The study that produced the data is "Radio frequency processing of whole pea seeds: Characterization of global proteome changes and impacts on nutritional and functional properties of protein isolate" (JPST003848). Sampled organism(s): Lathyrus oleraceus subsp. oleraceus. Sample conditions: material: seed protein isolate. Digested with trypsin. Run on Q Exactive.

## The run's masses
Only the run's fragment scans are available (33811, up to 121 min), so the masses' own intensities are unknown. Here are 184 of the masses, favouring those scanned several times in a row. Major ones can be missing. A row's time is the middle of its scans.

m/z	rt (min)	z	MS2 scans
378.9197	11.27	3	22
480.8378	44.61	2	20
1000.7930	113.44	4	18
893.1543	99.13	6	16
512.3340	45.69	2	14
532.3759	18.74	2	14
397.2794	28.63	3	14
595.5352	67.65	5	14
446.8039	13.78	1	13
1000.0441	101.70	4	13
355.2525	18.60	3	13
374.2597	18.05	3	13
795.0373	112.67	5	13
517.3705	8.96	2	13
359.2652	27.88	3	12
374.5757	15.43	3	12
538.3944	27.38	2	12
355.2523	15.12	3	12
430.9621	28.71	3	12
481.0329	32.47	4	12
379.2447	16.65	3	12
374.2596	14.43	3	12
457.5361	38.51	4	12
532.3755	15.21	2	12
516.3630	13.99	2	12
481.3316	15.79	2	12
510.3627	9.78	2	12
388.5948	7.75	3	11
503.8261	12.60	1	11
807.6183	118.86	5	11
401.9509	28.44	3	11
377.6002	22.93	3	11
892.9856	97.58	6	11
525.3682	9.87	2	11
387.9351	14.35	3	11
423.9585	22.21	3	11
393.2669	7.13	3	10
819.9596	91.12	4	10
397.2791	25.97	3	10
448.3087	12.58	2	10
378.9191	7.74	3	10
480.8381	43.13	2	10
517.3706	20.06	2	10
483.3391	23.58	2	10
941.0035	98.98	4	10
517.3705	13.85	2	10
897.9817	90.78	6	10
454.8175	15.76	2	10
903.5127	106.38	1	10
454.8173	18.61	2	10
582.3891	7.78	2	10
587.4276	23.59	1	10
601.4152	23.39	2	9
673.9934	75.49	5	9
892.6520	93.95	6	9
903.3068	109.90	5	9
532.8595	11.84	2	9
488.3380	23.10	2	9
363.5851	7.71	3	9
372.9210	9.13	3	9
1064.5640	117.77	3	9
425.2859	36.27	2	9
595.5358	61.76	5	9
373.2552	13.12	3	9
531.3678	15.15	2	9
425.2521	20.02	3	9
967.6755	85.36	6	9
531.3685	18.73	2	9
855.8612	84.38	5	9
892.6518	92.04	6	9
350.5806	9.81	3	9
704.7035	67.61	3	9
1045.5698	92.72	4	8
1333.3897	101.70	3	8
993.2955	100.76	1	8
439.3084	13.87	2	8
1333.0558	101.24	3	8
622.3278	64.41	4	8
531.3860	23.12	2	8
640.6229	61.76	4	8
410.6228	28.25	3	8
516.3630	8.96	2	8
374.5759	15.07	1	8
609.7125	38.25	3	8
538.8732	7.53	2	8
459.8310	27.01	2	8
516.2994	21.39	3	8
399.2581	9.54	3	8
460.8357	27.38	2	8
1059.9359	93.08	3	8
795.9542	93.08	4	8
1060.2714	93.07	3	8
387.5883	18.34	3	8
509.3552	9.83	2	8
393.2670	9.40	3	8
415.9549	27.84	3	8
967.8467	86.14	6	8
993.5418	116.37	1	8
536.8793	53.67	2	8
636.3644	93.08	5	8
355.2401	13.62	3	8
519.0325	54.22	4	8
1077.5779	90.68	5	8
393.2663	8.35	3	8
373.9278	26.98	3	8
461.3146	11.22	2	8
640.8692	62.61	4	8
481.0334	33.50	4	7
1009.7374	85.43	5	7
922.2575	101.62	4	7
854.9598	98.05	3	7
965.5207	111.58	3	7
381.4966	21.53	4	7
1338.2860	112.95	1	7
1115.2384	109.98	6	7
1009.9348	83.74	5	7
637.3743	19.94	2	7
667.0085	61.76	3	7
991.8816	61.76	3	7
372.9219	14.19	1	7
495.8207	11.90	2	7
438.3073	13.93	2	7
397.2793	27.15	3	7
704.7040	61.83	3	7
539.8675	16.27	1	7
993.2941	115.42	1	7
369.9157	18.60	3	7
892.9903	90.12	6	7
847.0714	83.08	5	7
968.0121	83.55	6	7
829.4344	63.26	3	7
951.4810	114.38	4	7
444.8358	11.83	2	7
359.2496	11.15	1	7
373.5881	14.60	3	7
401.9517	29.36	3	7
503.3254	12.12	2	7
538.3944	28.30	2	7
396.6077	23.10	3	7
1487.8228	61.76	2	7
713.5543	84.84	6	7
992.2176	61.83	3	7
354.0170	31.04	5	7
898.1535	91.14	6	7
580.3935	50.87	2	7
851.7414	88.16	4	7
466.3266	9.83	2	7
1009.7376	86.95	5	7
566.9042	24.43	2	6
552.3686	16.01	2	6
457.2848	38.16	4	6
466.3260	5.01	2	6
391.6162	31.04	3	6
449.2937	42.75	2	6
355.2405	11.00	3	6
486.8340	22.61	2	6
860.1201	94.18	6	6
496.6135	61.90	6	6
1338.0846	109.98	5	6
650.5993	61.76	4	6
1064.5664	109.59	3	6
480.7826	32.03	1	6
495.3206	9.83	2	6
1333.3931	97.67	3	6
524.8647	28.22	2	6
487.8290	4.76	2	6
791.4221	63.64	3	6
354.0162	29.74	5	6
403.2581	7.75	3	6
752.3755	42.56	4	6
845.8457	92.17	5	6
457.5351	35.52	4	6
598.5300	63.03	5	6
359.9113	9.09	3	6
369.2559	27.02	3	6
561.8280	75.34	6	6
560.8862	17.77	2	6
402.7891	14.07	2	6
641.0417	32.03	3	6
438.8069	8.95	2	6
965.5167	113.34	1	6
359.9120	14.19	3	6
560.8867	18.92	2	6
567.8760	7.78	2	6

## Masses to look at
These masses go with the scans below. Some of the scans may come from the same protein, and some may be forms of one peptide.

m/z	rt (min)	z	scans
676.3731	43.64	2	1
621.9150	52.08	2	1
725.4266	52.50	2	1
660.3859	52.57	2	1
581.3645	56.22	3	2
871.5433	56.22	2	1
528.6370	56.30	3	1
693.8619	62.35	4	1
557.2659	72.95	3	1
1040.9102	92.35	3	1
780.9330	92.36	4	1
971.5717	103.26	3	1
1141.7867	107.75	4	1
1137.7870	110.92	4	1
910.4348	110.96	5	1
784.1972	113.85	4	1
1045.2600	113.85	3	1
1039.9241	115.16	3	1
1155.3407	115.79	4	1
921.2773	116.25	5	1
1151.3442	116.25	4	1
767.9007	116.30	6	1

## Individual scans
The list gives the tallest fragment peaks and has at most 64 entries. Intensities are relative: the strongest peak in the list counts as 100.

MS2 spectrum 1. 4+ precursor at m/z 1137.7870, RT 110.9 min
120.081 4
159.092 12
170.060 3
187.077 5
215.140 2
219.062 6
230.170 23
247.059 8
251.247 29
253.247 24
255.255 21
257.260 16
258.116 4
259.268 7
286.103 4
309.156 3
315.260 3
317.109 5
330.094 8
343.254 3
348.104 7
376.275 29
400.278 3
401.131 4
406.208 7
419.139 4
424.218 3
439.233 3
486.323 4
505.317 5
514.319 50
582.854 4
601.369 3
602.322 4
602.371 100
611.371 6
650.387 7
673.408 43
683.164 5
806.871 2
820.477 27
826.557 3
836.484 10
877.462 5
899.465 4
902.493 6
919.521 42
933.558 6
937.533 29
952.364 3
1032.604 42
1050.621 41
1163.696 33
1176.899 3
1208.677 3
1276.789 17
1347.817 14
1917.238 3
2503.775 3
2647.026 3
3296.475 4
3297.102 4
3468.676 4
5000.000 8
Labelled peaks: y3 (602.371); b3 (514.319); y4 (673.408); b8-H2O (1032.604); b7-H2O (919.521); b8 (1050.621); b9 (1163.696); b7 (937.533); y1 (376.275); y5 (820.477); tag ion (230.170); b10 (1276.789); b11 (1347.817); W immonium (159.092); b6 (836.484); internal PC[+45.9877]T-H2O (330.094); internal PPQTLL (650.387); internal PC[+45.9877]T (348.104); b4 (611.371); y6 (933.558); y2 (505.317); internal PC[+45.9877]TAC[+45.9877]D (683.164); internal SND (317.109); internal PC[+45.9877]TA (419.139); a3 (486.323); F immonium (120.081); b1 (343.254); a1 (315.260); internal NPP (309.156); b2 (400.278); y9 (1208.677); internal PPQT (424.218); internal TL (215.140)
Best hit: [+229.1629]-IGNPPQTLLLAMDTSNDAAWIPC[+45.9877]TAC[+45.9877]DGC[+45.9877]SSTLFAPEK[+229.1629]
ID confidence: probable, 90%
Not ruled out: n/a
Source protein: Peptidase A1 domain-containing protein (KIW84_056155, A0A9D5AGK5)

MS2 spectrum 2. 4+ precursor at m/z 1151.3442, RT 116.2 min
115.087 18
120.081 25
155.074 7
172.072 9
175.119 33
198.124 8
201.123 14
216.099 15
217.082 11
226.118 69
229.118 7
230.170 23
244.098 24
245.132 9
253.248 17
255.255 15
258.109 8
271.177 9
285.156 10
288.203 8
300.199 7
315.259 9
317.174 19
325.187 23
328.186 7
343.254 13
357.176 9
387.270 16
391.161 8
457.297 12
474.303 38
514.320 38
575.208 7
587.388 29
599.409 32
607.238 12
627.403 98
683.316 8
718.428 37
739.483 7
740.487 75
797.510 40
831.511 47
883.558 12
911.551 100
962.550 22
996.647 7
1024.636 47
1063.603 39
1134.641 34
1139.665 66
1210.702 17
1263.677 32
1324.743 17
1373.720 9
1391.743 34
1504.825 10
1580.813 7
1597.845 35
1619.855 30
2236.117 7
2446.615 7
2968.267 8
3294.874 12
Labelled peaks: b7 (911.551); b4 (627.403); b5 (740.487); internal PQ (226.118); b9 (1139.665); b8 (1024.636); y7 (831.511); b6 (797.510); y9 (1063.603); y4 (474.303); b3 (514.320); y6 (718.428); b14 (1597.845); y10 (1134.641); y12 (1391.743); y1 (175.119); a4 (599.409); y11 (1263.677); y14 (1619.855); y5 (587.388); F immonium (120.081); internal PQV (325.187); tag ion (230.170); y8 (962.550); b10 (1210.702); b11 (1324.743); y3 (387.270); internal NT (216.099); internal LS (201.123); b1 (343.254); a7 (883.558); b2 (457.297); internal DT (217.082); y13 (1504.825); internal NGL (285.156); internal MI (245.132); y12-H2O (1373.720); internal NG (172.072); y2-NH3 (271.177); a1 (315.259); internal DIQ (357.176); y2 (288.203); internal QE (258.109); internal DQF (391.161); internal PQ-CO (198.124); internal PQVGWD (683.316); internal ID (229.118); b14-NH3 (1580.813); a8 (996.647); internal LVD (328.186)
Best hit: (tmt)-INGLLGNIDANTGDPQVGWDTDQFLVDIQEATMIMLSVIR
ID confidence: secure, 99%
Not ruled out: n/a
Source protein: Xylose isomerase (KIW84_040385, A0A9D4XA28)

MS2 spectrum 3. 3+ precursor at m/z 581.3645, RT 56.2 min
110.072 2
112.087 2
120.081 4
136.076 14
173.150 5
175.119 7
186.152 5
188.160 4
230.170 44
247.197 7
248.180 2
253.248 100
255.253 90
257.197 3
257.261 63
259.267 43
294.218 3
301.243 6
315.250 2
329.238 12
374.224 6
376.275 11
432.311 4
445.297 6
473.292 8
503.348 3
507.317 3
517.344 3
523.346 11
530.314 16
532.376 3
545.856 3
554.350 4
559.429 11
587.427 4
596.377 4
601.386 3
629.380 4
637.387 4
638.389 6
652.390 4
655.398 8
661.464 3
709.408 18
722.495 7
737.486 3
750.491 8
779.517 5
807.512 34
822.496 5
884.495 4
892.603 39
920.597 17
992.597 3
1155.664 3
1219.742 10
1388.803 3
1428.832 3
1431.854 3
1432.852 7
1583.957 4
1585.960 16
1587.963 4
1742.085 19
Labelled peaks: tag ion (230.170); a4 (892.603); b3 (807.512); parent (1742.085); y4 (709.408); b4 (920.597); Y immonium (136.076); y1 (376.275); a1 (559.429); y2 (523.346); b7 (1219.742); b2 (750.491); a2 (722.495); y5 (822.496); a3 (779.517); b1 (587.427); F immonium (120.081); y3 (652.390); b1++ (294.218); y7 (992.597); y8 (1155.664); b5++ (517.344); b6++ (545.856)
Best hit: (tmt)-K(tmt)YGLIGEFK(tmt)
ID confidence: secure, 99%
Not ruled out: n/a
Source protein: Xylose isomerase (KIW84_040385, A0A9D4XA28)

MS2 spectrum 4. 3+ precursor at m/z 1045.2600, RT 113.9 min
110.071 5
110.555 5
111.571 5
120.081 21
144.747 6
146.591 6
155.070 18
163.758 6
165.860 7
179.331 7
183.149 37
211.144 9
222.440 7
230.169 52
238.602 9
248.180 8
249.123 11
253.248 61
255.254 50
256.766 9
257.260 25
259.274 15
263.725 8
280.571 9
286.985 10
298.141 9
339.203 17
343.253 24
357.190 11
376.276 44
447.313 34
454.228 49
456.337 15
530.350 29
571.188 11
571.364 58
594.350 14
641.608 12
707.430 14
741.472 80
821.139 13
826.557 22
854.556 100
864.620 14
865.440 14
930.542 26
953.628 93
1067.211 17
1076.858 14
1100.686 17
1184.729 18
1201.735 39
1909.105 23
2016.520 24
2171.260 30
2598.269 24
Labelled peaks: b6 (854.556); b7 (953.628); b5 (741.472); b3 (571.364); tag ion (230.169); internal PIQD (454.228); y1 (376.276); b9 (1201.735); internal PI-CO (183.149); y2 (447.313); y3-CH4SO (530.350); y7-CH4SO (930.542); b1 (343.253); a6 (826.557); F immonium (120.081); internal PIQ (339.203); b8 (1100.686); b2 (456.337); y4 (707.430); y3 (594.350); internal FT (249.123); internal PI (211.144)
Best hit: (tmt)-LIDLGLVFTPIQDAITEAAESLM(ox)AK(tmt)
ID confidence: secure, 99%
Not ruled out: n/a
Source protein: NAD-dependent epimerase/dehydratase domain-containing protein (KIW84_014678, A0A9D5BNQ3)

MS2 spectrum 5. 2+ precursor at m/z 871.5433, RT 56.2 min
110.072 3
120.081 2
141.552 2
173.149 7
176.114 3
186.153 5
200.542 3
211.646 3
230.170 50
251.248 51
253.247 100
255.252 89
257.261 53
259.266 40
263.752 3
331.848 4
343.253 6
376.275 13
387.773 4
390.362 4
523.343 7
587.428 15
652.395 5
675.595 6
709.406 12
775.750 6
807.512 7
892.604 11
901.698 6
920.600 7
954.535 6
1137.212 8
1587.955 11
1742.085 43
Same neutral mass as scan 3, at another charge and at about the same time. Recurring here: scan 3's b1, b3, b4, y1, y2 and y4.
Labelled peaks: tag ion (230.170); parent (1742.085); b1 (587.428); y1 (376.275); y4 (709.406); a4 (892.604); b3 (807.512); b4 (920.600); y2 (523.343); F immonium (120.081)
Best hit: (tmt)-K(tmt)YGLIGEFK(tmt)
ID confidence: probable, 90%
Not ruled out: n/a
Source protein: Xylose isomerase (KIW84_040385, A0A9D4XA28)

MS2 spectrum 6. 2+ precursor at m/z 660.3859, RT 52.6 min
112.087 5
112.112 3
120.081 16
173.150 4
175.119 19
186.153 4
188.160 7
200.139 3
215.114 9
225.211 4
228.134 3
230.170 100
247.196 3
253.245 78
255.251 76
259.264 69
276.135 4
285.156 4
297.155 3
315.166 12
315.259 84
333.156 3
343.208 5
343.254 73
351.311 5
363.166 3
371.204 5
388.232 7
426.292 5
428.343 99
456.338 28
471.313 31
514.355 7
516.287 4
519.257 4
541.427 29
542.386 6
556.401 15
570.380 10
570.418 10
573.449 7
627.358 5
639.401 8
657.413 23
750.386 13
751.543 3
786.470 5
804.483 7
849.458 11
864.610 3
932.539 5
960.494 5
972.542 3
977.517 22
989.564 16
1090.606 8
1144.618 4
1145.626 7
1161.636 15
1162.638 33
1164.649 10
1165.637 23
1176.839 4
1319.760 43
Labelled peaks: tag ion (230.170); a1 (315.259); b1 (343.254); parent (1319.760); b2 (471.313); b4 (657.413); y9 (977.517); y1 (175.119); b7 (989.564); F immonium (120.081); y7 (750.386); internal QVS (315.166); y8 (849.458); b3 (570.380); y2-NH3 (215.114); b4-H2O (639.401); y4 (388.232); b5 (804.483); a3 (542.386); b6 (932.539); R-NH3 immonium (112.087); y4-NH3 (371.204); y9-NH3 (960.494); b5-H2O (786.470); y5 (516.287); internal QGV (285.156); internal FQG (333.156); internal SFQ (363.166); b7-NH3 (972.542); internal QVS-H2O (297.155)
Best hit: (tmt)-IQVSFQGVGR
ID confidence: secure, 99%
Not ruled out: n/a
Source protein: Plant UBX domain-containing protein 3 (KIW84_014847, A0A9D5BP25)

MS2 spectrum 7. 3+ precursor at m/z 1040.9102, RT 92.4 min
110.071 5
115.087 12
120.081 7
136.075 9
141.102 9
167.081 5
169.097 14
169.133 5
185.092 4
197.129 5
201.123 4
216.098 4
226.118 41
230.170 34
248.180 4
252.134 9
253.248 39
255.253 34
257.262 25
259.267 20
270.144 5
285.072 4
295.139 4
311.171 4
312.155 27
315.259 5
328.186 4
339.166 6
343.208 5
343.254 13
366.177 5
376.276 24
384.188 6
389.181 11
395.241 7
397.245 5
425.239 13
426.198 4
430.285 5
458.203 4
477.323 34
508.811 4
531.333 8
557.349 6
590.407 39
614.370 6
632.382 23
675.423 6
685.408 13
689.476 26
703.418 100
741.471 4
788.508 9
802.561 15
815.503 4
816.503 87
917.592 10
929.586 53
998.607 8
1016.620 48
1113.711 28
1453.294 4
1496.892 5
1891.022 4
Labelled peaks: b5 (703.418); b6 (816.503); b7 (929.586); b8 (1016.620); internal PQ (226.118); y3 (590.407); tag ion (230.170); y2 (477.323); y8 (1113.711); internal PVD (312.155); y4 (689.476); y1 (376.276); b4 (632.382); y5 (802.561); internal AP (169.097); internal PVDL (425.239); b1 (343.254); b5-H2O (685.408); internal PQY (389.181); y6 (917.592); a6 (788.508); Y immonium (136.075); internal AP-CO (141.102); internal PAT-H2O (252.134); b3 (531.333); b8-H2O (998.607); internal PATN (384.188); a5 (675.423); internal PV-CO (169.133); b2 (430.285); internal PV (197.129); internal PAT (270.144); internal SP-H2O (167.081); y12 (1496.892); a1 (315.259); internal NPV (311.171); internal NPVD (426.198); internal VDL (328.186); internal TN (216.098); internal IS (201.123); internal SP (185.092)
Best hit: [+229.1629]-LSTTAIISPQYC[+45.9877]APATNPVDLVITK[+229.1629]
ID confidence: probable, 90%
Not ruled out: n/a
Source protein: Protein LURP-one-related 15 (KIW84_060722, A0A9D5A5K7)

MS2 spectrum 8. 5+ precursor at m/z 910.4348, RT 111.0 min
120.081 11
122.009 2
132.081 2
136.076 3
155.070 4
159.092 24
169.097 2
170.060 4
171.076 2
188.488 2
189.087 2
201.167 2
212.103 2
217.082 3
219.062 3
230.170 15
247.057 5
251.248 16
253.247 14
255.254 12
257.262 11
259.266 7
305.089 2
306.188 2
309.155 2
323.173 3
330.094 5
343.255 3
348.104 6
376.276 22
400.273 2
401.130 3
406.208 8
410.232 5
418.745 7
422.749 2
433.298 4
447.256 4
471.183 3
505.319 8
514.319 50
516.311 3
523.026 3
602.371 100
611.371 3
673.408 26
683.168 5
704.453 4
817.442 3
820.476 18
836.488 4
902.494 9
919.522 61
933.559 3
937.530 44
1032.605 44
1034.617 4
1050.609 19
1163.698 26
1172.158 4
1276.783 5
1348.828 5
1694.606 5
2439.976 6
Same neutral mass as scan 1, in a different charge state and at about the same time. The peaks in common include that scan's b9, b10, y1, y2, y3, y4, y5 and y6.
Labelled peaks: y3 (602.371); b7-H2O (919.522); b3 (514.319); b7 (937.530); b8-H2O (1032.605); y4 (673.408); b9 (1163.698); W immonium (159.092); y1 (376.276); b8 (1050.609); y5 (820.476); tag ion (230.170); F immonium (120.081); y2 (505.319); internal PC[+45.9877]T (348.104); internal PC[+45.9877]TAC[+45.9877]D (683.168); b10 (1276.783); internal PC[+45.9877] (247.057); internal PC[+45.9877]T-H2O (330.094); y7 (1034.617); b6 (836.488); b1 (343.255); y6 (933.559); internal DT (217.082); b4 (611.371); internal PC[+45.9877]-CO (219.062); internal PPQ (323.173); b2 (400.273); internal AP (169.097); internal TS (189.087); internal TS-H2O (171.076); internal NP (212.103); internal NPP (309.155)
Best hit: [+229.1629]-IGNPPQTLLLAMDTSNDAAWIPC[+45.9877]TAC[+45.9877]DGC[+45.9877]SSTLFAPEK[+229.1629]
ID confidence: probable, 90%
Not ruled out: n/a
Source protein: Peptidase A1 domain-containing protein (KIW84_056155, A0A9D5AGK5)

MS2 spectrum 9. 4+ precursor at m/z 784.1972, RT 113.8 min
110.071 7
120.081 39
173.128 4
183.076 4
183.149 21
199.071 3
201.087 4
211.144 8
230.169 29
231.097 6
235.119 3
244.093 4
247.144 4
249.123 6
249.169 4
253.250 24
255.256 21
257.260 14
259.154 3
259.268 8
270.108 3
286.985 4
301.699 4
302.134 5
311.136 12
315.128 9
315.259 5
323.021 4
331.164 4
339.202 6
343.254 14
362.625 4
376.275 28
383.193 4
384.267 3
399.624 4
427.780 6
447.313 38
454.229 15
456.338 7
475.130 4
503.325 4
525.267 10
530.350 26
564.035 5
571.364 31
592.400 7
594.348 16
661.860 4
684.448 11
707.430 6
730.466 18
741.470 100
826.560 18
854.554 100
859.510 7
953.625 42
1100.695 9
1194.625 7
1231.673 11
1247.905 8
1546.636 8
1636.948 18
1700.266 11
Same neutral mass as scan 4, in a different charge state and at about the same time. Shared peaks include that scan's b5, b6, b7, b8, y1, y2, y3 and y4.
Labelled peaks: b5 (741.470); b6 (854.554); b7 (953.625); F immonium (120.081); y2 (447.313); b3 (571.364); tag ion (230.169); y1 (376.275); y3-CH4SO (530.350); internal PI-CO (183.149); a6 (826.560); b13-H2O (1636.948); y5-CH4SO (730.466); y3 (594.348); internal PIQD (454.229); b1 (343.254); y10-CH4SO (1231.673); b4 (684.448); internal PIQDA (525.267); b8 (1100.695); internal QDA (315.128); internal PI (211.144); y9 (1194.625); y6-CH4SO (859.510); b2 (456.338); internal TE (231.097); internal FT (249.123); internal PIQ (339.202); y4 (707.430); a1 (315.259); internal TEA (302.134); internal QD (244.093); internal EA (201.087); internal EA-H2O (183.076); internal VF (247.144)
Best hit: (tmt)-LIDLGLVFTPIQDAITEAAESLM(ox)AK(tmt)
ID confidence: secure, 99%
Not ruled out: n/a
Source protein: NAD-dependent epimerase/dehydratase domain-containing protein (KIW84_014678, A0A9D5BNQ3)

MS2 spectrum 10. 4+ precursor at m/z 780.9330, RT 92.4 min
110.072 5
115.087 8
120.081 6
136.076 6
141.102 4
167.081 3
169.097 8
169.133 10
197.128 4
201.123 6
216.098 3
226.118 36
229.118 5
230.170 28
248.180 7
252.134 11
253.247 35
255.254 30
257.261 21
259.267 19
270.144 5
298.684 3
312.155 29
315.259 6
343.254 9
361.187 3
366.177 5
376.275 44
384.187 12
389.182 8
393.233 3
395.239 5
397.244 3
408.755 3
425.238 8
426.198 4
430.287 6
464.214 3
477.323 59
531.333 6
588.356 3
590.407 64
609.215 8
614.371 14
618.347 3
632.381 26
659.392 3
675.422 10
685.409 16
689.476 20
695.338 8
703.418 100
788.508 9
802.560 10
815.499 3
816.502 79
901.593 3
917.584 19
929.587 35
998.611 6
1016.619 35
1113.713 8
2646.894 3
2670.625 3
The same neutral mass as scan 7, at another charge and at about the same time. Recurring here: scan 7's b8, y1, y2, y3, y4, y5, y6 and y8.
Labelled peaks: b5 (703.418); b6 (816.502); y3 (590.407); y2 (477.323); y1 (376.275); internal PQ (226.118); b7 (929.587); b8 (1016.619); internal PVD (312.155); tag ion (230.170); b4 (632.381); y4 (689.476); y6 (917.584); b5-H2O (685.409); internal PATN (384.187); internal PAT-H2O (252.134); internal PV-CO (169.133); y5 (802.560); a5 (675.422); a6 (788.508); b1 (343.254); internal AP (169.097); internal PQY (389.182); y8 (1113.713); internal PQYC[+45.9877]A (609.215); internal PVDL (425.238); Y immonium (136.076); b2 (430.287); internal IS (201.123); b8-H2O (998.611); a1 (315.259); b3 (531.333); internal DL (229.118); internal PAT (270.144); internal PV (197.128); internal AP-CO (141.102); internal NPVD (426.198); internal TN (216.098); a7 (901.593)
Best hit: [+229.1629]-LSTTAIISPQYC[+45.9877]APATNPVDLVITK[+229.1629]
ID confidence: probable, 90%
Not ruled out: n/a
Source protein: Protein LURP-one-related 15 (KIW84_060722, A0A9D5A5K7)

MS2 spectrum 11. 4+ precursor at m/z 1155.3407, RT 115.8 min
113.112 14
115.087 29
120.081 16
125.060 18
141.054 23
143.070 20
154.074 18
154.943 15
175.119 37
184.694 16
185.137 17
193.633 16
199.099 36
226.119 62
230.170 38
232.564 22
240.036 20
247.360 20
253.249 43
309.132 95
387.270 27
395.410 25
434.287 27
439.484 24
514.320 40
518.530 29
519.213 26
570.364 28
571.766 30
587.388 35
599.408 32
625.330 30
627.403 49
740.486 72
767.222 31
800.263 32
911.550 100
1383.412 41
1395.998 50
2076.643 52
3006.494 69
Labelled peaks: b7 (911.550); b5 (740.486); b4 (627.403); b3 (514.320); tag ion (230.170); y1 (175.119); y5 (587.388); a4 (599.408); y5-NH3 (570.364); y3 (387.270); F immonium (120.081)
Best hit: (tmt)-INGLLGNIDANTGDPQVGWDTDQFLVDIQEATM(ox)IMLSVIR
ID confidence: outside chance, 35%
Not ruled out: (tmt)-INGLLGNIDANTGDPQVGWDTDQFLVDIQEATMIM(ox)LSVIR, outside chance, 25%
Localization is not certain.
Source protein: Xylose isomerase (KIW84_040385, A0A9D4XA28), if the peptide is right

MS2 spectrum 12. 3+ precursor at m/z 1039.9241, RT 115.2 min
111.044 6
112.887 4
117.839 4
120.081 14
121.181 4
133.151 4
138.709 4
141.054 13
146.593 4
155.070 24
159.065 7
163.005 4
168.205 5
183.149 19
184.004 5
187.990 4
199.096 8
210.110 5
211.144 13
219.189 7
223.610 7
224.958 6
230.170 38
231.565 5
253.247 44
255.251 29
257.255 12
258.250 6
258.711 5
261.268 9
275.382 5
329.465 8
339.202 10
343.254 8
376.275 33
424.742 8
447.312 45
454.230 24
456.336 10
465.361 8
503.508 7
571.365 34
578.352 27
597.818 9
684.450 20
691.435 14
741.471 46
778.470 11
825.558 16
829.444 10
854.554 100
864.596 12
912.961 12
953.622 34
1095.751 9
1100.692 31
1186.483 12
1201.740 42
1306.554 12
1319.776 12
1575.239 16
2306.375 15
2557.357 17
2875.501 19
Compared with scan 4, this peptide measures about 16.01 Da lighter. Recurring here: that scan's b3, b5, b6, b7, b8, b9, y1 and y2. Shifted by that mass: that scan's y3 to 578.352, y4 to 691.435.
Labelled peaks: b6 (854.554); b5 (741.471); y2 (447.312); b9 (1201.740); tag ion (230.170); b7 (953.622); b3 (571.365); y1 (376.275); b8 (1100.692); y3 (578.352); internal PIQD (454.230); b4 (684.450); internal PI-CO (183.149); y4 (691.435); F immonium (120.081); internal PI (211.144); y5 (778.470); internal PIQ (339.202); b2 (456.336); b1 (343.254)
Best hit: (tmt)-LIDLGLVFTPIQDAITEAAESLMAK(tmt)
ID confidence: secure, 99%
Not ruled out: n/a
Source protein: NAD-dependent epimerase/dehydratase domain-containing protein (KIW84_014678, A0A9D5BNQ3)

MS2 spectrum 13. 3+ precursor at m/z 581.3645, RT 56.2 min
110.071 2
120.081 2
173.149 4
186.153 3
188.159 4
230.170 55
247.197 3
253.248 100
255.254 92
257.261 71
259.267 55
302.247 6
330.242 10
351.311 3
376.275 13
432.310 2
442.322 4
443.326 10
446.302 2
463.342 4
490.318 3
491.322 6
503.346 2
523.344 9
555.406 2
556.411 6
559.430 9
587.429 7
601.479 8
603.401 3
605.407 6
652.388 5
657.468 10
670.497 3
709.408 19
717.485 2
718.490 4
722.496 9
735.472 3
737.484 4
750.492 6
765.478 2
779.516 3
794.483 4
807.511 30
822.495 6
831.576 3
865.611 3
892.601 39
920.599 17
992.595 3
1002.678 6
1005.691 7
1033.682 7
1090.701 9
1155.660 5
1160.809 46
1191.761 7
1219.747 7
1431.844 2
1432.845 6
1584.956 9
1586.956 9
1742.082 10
Same precursor as scan 3 and at about the same time. Recurring here: that scan's b7, y1, y2, y3, y4, y5, y7 and y8.
Labelled peaks: tag ion (230.170); a4 (892.601); b3 (807.511); y4 (709.408); b4 (920.599); y1 (376.275); parent (1742.082); y2 (523.344); a1 (559.430); a2 (722.496); b6 (1090.701); b1 (587.429); b7 (1219.747); b5 (1033.682); a5 (1005.691); b2 (750.492); y5 (822.495); y8 (1155.660); y3 (652.388); a3 (779.516); y7 (992.595); F immonium (120.081)
Best hit: (tmt)-K(tmt)YGLIGEFK(tmt)
ID confidence: secure, 99%
Not ruled out: n/a
Source protein: Xylose isomerase (KIW84_040385, A0A9D4XA28)

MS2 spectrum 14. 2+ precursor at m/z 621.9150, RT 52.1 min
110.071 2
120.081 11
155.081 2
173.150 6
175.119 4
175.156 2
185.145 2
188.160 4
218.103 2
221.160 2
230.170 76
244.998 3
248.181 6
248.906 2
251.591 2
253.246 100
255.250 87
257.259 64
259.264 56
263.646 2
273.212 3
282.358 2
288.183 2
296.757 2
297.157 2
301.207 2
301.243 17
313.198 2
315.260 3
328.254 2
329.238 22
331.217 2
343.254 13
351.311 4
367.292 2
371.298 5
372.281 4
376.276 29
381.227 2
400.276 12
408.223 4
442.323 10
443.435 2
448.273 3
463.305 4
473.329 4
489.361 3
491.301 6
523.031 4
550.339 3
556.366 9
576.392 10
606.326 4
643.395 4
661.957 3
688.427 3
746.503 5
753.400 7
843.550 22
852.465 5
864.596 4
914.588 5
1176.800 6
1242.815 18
Labelled peaks: tag ion (230.170); y1 (376.276); y6 (843.550); b1 (329.238); parent (1242.815); a1 (301.243); b2 (400.276); y3 (576.392); y7 (914.588); y5 (746.503); a2 (372.281); y2 (489.361)
Best hit: (tmt)-VAPGISLK(tmt)
ID confidence: probable, 85%
Not ruled out: n/a
Source protein: Uncharacterized protein (KIW84_033002, A0A9D5B2L7)
Apparently also in the isolation window: (tmt)-IVNSQGNAVFDDK(tmt), 3+, precursor 622.34. Ions: b2 (442.323); y2 (491.301); b3 (556.366); y3 (606.326); b4 (643.395); y4 (753.400); y5 (852.465)

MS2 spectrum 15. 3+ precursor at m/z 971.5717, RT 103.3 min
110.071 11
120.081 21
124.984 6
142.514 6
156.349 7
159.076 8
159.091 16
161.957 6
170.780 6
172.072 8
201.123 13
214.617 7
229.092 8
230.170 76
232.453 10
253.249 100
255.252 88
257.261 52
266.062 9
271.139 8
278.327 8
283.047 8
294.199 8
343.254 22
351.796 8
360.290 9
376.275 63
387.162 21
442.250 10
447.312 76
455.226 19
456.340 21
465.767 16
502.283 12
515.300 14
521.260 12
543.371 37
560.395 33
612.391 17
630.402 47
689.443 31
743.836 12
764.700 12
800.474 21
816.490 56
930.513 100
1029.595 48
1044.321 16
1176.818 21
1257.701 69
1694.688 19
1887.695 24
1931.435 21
Labelled peaks: b6 (930.513); tag ion (230.170); y2 (447.312); b9 (1257.701); y1 (376.275); b5 (816.490); b7 (1029.595); b4 (630.402); b3 (543.371); y3 (560.395); y4 (689.443); b1 (343.254); b2 (456.340); y5-NH3 (800.474); b4-H2O (612.391); W immonium (159.091); internal LS (201.123); internal GN (172.072); internal GT (159.076); internal GNG (229.092)
Best hit: (tmt)-LLSSWNVLDIGTGNGLLLQELAK(tmt)
ID confidence: secure, 99%
Not ruled out: n/a
Source protein: Protein-lysine N-methyltransferase KIW84_033213 (KIW84_033213, A0A9D4XWA2)

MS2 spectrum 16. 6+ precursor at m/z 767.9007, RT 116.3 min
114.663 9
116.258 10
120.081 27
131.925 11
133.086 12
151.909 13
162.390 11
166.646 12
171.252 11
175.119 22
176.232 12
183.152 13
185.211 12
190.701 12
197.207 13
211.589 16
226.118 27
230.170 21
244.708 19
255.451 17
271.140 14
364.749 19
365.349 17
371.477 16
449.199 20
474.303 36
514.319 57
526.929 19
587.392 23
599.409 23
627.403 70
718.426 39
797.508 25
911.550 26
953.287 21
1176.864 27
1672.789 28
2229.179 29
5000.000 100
The same neutral mass as scan 2, in a different charge state and at about the same time. Recurring here: scan 2's b3, b4, b6, b7, y1, y4, y5 and y6.
Labelled peaks: b4 (627.403); b3 (514.319); y6 (718.426); y4 (474.303); F immonium (120.081); b7 (911.550); b6 (797.508); y5 (587.392); a4 (599.409); y1 (175.119); tag ion (230.170)
Best hit: (tmt)-INGLLGNIDANTGDPQVGWDTDQFLVDIQEATMIMLSVIR
ID confidence: uncertain, 60%
Not ruled out: n/a
Source protein: Xylose isomerase (KIW84_040385, A0A9D4XA28), if the peptide is right

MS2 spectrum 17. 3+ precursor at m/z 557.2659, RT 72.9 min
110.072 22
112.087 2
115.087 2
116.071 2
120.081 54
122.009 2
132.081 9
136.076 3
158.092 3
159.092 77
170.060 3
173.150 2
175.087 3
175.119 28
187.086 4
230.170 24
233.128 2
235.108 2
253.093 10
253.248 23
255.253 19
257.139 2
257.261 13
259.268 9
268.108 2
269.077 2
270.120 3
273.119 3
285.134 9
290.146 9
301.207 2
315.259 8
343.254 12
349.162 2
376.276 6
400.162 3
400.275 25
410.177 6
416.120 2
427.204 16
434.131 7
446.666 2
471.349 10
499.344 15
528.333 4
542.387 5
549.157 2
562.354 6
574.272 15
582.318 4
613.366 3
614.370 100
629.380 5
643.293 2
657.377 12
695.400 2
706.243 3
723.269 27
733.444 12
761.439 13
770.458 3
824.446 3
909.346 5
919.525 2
Labelled peaks: b4 (614.370); W immonium (159.092); F immonium (120.081); y1 (175.119); y5 (723.269); b2 (400.275); tag ion (230.170); H immonium (110.072); y3 (427.204); b3 (499.344); y4 (574.272); b5 (761.439); b1 (343.254); a5 (733.444); a3 (471.349); internal HD (253.093); y2 (290.146); internal FH (285.134); a1 (315.259); internal C[+45.9877]FH (434.131); y3-NH3 (410.177); y6 (909.346); y1-NH3 (158.092); y5-NH3 (706.243); y2-NH3 (273.119); internal FHD (400.162); internal FH-CO (257.139); internal C[+45.9877]FHD (549.157); R-NH3 immonium (112.087); y6-NH3++ (446.666)
Best hit: [+229.1629]-LGVDFWC[+45.9877]FHDR
ID confidence: probable, 90%
Not ruled out: n/a
Source protein: Xylose isomerase (KIW84_040385, A0A9D4XA28)

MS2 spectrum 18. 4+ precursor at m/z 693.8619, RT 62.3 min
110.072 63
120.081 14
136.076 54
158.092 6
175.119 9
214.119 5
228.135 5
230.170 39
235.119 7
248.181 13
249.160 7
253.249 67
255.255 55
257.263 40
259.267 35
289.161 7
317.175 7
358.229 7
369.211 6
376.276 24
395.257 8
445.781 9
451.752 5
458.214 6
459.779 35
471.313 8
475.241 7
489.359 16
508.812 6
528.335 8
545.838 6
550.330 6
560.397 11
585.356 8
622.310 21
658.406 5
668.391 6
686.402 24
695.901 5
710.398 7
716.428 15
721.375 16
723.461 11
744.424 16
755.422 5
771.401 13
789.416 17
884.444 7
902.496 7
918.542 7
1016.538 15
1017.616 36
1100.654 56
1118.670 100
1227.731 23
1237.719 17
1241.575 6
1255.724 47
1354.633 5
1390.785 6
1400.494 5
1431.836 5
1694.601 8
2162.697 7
Labelled peaks: b6 (1118.670); H immonium (110.072); b6-H2O (1100.654); Y immonium (136.076); b7 (1255.724); tag ion (230.170); b5 (1017.616); b4++ (459.779); a7 (1227.731); y5 (622.310); b7-H2O (1237.719); y6 (721.375); F immonium (120.081); y1 (175.119); b3++ (395.257); y3 (289.161); y4 (475.241); y7 (884.444); b4 (918.542); y4-NH3 (458.214); y1-NH3 (158.092); y11 (1241.575); internal LGG (228.135)
Best hit: (tmt)-K(tmt)AMEVTHYLGGENYVFWGGR
ID confidence: secure, 99%
Not ruled out: n/a
Source protein: Xylose isomerase (KIW84_040385, A0A9D4XA28)

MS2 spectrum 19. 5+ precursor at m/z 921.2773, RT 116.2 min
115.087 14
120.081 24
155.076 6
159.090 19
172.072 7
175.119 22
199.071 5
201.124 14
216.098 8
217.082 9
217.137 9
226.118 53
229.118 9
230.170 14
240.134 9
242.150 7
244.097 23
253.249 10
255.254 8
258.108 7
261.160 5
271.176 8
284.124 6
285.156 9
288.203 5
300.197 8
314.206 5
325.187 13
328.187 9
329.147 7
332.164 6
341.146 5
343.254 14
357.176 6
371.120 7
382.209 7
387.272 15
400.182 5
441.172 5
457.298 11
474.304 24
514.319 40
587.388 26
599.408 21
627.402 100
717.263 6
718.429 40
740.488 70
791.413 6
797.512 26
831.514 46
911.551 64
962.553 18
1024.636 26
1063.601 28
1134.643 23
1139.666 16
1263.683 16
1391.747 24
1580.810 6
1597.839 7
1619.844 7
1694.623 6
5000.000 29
The same neutral mass as scan 2, in a different charge state and at about the same time. Shared peaks include that scan's y6, y7, y8, y9, y10, y11, y12 and y14.
Labelled peaks: b4 (627.402); b5 (740.488); b7 (911.551); internal PQ (226.118); y7 (831.514); y6 (718.429); b3 (514.319); y9 (1063.601); b6 (797.512); b8 (1024.636); y5 (587.388); y4 (474.304); F immonium (120.081); y12 (1391.747); y10 (1134.643); y1 (175.119); a4 (599.408); W immonium (159.090); y8 (962.553); y11 (1263.683); b9 (1139.666); y3 (387.272); tag ion (230.170); b1 (343.254); internal LS (201.124); internal PQV (325.187); b2 (457.298); internal DT (217.082); internal NGL (285.156); internal ID (229.118); internal LVD (328.187); y2-NH3 (271.176); internal NT (216.098); b14 (1597.839); internal QE (258.108); y14 (1619.844); internal PQVG (382.209); internal IQ (242.150); internal NG (172.072); internal QEA (329.147); b14-NH3 (1580.810); internal DIQ (357.176); internal MLS (332.164); y2 (288.203); internal GNID (400.182); internal DT-H2O (199.071); internal FL (261.160); internal DPQ (341.146)
Best hit: (tmt)-INGLLGNIDANTGDPQVGWDTDQFLVDIQEATMIMLSVIR
ID confidence: secure, 99%
Not ruled out: n/a
Source protein: Xylose isomerase (KIW84_040385, A0A9D4XA28)

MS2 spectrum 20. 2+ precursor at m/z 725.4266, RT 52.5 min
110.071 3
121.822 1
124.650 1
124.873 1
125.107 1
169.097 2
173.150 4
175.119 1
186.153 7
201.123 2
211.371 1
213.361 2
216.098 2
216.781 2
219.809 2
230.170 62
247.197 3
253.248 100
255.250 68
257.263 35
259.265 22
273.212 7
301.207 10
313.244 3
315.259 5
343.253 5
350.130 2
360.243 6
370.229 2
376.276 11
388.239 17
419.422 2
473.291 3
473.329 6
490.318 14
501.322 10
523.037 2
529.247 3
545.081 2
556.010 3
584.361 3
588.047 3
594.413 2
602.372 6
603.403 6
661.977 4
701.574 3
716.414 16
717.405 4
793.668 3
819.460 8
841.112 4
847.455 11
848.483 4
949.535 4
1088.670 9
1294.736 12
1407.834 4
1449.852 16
Labelled peaks: tag ion (230.170); b2 (388.239); b5 (716.414); parent (1449.852); y2 (490.318); y1 (376.276); b6 (847.455); b1 (301.207); b3 (501.322); a6 (819.460); a1 (273.212); a2 (360.243); a3 (473.329); b4 (602.372); y3 (603.403); y6 (949.535); y5 (848.483); b4-H2O (584.361); y2-NH3 (473.291); b2-H2O (370.229)
Best hit: (tmt)-ASLTNMINK(tmt)
ID confidence: secure, 99%
Not ruled out: n/a
Source protein: Cytochrome P450 (KIW84_010073, A0A9D4YMG7)

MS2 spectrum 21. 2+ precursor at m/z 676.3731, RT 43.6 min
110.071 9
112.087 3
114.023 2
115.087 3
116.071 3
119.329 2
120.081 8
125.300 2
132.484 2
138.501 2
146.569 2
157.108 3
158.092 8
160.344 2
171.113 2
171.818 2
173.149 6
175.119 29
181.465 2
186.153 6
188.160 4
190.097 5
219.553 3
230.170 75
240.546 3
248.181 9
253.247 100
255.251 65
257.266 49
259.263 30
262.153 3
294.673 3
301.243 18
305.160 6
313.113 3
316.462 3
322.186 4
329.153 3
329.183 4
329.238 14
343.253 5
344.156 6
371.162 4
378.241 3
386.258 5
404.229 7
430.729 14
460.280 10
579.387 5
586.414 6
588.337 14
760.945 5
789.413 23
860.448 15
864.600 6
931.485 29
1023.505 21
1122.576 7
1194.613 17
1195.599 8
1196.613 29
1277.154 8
Labelled peaks: tag ion (230.170); y1 (175.119); b7 (931.485); b5 (789.413); y9 (1023.505); a1 (301.243); b6 (860.448); b1 (329.238); b3 (588.337); b2 (460.280); y1-NH3 (158.092); F immonium (120.081); y3-NH3 (404.229); y2-NH3 (305.160); internal SNAA (344.156); y2 (322.186); R-NH3 immonium (112.087); y1-H2O (157.108)
Best hit: (tmt)-VMQSNAAVFR
ID confidence: secure, 99%
Not ruled out: n/a
Source protein: Succinate dehydrogenase [ubiquinone] flavoprotein subunit, mitochondrial (KIW84_024632, A0A9D4YG42)

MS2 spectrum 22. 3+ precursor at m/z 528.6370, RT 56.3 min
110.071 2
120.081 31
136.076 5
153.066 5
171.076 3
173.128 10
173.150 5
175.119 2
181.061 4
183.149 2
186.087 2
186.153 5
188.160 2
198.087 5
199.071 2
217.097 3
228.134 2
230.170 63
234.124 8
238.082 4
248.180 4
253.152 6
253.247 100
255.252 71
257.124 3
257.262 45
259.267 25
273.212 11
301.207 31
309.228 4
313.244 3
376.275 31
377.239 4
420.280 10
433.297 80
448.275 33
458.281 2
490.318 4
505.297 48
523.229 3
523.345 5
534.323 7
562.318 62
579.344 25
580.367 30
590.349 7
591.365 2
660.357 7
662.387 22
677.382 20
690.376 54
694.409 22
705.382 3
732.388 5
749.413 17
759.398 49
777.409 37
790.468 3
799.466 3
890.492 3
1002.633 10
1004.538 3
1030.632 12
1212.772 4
Labelled peaks: y2 (433.297); tag ion (230.170); b4 (562.318); b5 (690.376); b6-H2O (759.398); b3 (505.297); b6 (777.409); b2 (448.275); F immonium (120.081); y1 (376.275); b1 (301.207); y3 (580.367); y4 (694.409); a5 (662.387); y4-NH3 (677.382); a6 (749.413); a1 (273.212); a2 (420.280); a4 (534.323); b8 (1004.538); b7 (890.492); y5-NH3 (790.468); internal GQ (186.087); internal LN (228.134)
Best hit: (tmt)-AFGGQSLNFGK(tmt)
ID confidence: secure, 99%
Not ruled out: n/a
Source protein: Succinate dehydrogenase [ubiquinone] flavoprotein subunit, mitochondrial (KIW84_024632, A0A9D4YG42)

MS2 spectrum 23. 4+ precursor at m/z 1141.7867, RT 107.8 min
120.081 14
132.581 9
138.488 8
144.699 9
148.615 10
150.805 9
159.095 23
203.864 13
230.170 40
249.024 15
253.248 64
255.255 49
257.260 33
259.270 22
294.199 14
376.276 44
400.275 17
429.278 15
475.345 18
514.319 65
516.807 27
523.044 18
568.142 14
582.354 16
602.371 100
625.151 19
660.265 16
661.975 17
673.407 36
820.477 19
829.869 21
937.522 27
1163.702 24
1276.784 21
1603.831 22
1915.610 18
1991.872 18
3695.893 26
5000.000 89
Compared with scan 8, this peptide measures about 15.98 Da heavier. Recurring here: that scan's b3, b7, b9, b10, y1, y3, y4 and y5.
Labelled peaks: y3 (602.371); b3 (514.319); y1 (376.276); tag ion (230.170); y4 (673.407); b7 (937.522); b9 (1163.702); b10 (1276.784); y5 (820.477); b2 (400.275); internal PC[+45.9877]TAC[+45.9877] (568.142); F immonium (120.081)
Best hit: [+229.1629]-IGNPPQTLLLAM[+15.9949]DTSNDAAWIPC[+45.9877]TAC[+45.9877]DGC[+45.9877]SSTLFAPEK[+229.1629]
ID confidence: uncertain, 60%
Not ruled out: n/a
Source protein: Peptidase A1 domain-containing protein (KIW84_056155, A0A9D5AGK5), if the peptide is right

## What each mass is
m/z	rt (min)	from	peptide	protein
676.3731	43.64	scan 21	(tmt)-VMQSNAAVFR	Succinate dehydrogenase [ubiquinone] flavoprotein subunit, mitochondrial (A0A9D4YG42)
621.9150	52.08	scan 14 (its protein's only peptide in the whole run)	(tmt)-VAPGISLK(tmt)	Uncharacterized protein (A0A9D5B2L7) (rests on one peptide)
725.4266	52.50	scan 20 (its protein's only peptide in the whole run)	(tmt)-ASLTNMINK(tmt)	Cytochrome P450 (A0A9D4YMG7) (rests on one peptide)
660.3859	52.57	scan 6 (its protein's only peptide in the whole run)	(tmt)-IQVSFQGVGR	Plant UBX domain-containing protein 3 (A0A9D5BP25) (rests on one peptide)
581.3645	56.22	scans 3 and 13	(tmt)-K(tmt)YGLIGEFK(tmt)	Xylose isomerase (A0A9D4XA28)
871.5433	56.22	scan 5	(tmt)-K(tmt)YGLIGEFK(tmt)	Xylose isomerase (A0A9D4XA28)
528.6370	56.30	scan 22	(tmt)-AFGGQSLNFGK(tmt)	Succinate dehydrogenase [ubiquinone] flavoprotein subunit, mitochondrial (A0A9D4YG42)
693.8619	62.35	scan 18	(tmt)-K(tmt)AMEVTHYLGGENYVFWGGR	Xylose isomerase (A0A9D4XA28)
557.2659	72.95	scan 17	[+229.1629]-LGVDFWC[+45.9877]FHDR	Xylose isomerase (A0A9D4XA28)
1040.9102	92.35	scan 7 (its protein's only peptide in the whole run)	[+229.1629]-LSTTAIISPQYC[+45.9877]APATNPVDLVITK[+229.1629]	Protein LURP-one-related 15 (A0A9D5A5K7) (rests on one peptide)
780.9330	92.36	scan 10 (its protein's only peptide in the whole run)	[+229.1629]-LSTTAIISPQYC[+45.9877]APATNPVDLVITK[+229.1629]	Protein LURP-one-related 15 (A0A9D5A5K7) (rests on one peptide)
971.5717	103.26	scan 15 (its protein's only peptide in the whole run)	(tmt)-LLSSWNVLDIGTGNGLLLQELAK(tmt)	Protein-lysine N-methyltransferase KIW84_033213 (A0A9D4XWA2) (rests on one peptide)
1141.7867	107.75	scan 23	[+229.1629]-IGNPPQTLLLAM[+15.9949]DTSNDAAWIPC[+45.9877]TAC[+45.9877]DGC[+45.9877]SSTLFAPEK[+229.1629] (uncertain)	Peptidase A1 domain-containing protein (A0A9D5AGK5), if the peptide is right
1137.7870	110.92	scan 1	[+229.1629]-IGNPPQTLLLAMDTSNDAAWIPC[+45.9877]TAC[+45.9877]DGC[+45.9877]SSTLFAPEK[+229.1629]	Peptidase A1 domain-containing protein (A0A9D5AGK5)
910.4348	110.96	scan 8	[+229.1629]-IGNPPQTLLLAMDTSNDAAWIPC[+45.9877]TAC[+45.9877]DGC[+45.9877]SSTLFAPEK[+229.1629]	Peptidase A1 domain-containing protein (A0A9D5AGK5)
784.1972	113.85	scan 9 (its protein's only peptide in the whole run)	(tmt)-LIDLGLVFTPIQDAITEAAESLM(ox)AK(tmt)	NAD-dependent epimerase/dehydratase domain-containing protein (A0A9D5BNQ3) (rests on one peptide)
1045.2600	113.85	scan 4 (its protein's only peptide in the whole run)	(tmt)-LIDLGLVFTPIQDAITEAAESLM(ox)AK(tmt)	NAD-dependent epimerase/dehydratase domain-containing protein (A0A9D5BNQ3) (rests on one peptide)
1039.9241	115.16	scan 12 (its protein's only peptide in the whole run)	(tmt)-LIDLGLVFTPIQDAITEAAESLMAK(tmt)	NAD-dependent epimerase/dehydratase domain-containing protein (A0A9D5BNQ3) (rests on one peptide)
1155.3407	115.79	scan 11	(tmt)-INGLLGNIDANTGDPQVGWDTDQFLVDIQEATM(ox)IMLSVIR (only a guess)	Xylose isomerase (A0A9D4XA28), if the peptide is right
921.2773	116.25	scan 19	(tmt)-INGLLGNIDANTGDPQVGWDTDQFLVDIQEATMIMLSVIR	Xylose isomerase (A0A9D4XA28)
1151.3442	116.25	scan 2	(tmt)-INGLLGNIDANTGDPQVGWDTDQFLVDIQEATMIMLSVIR	Xylose isomerase (A0A9D4XA28)
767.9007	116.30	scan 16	(tmt)-INGLLGNIDANTGDPQVGWDTDQFLVDIQEATMIMLSVIR (uncertain)	Xylose isomerase (A0A9D4XA28), if the peptide is right

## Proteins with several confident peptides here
- Scans 2, 3, 5, 13, 17, 18 and 19: 4 peptides of Xylose isomerase (KIW84_040385, A0A9D4XA28). These scans cover residues 136-146, 215-234, 299-307 and 331-370 of its 479 residues. Scans 11 and 16 may belong here too.
- Scans 21 and 22: 2 peptides of Succinate dehydrogenase [ubiquinone] flavoprotein subunit, mitochondrial (KIW84_024632, A0A9D4YG42). These scans cover residues 154-164 and 502-511 of its 628 residues.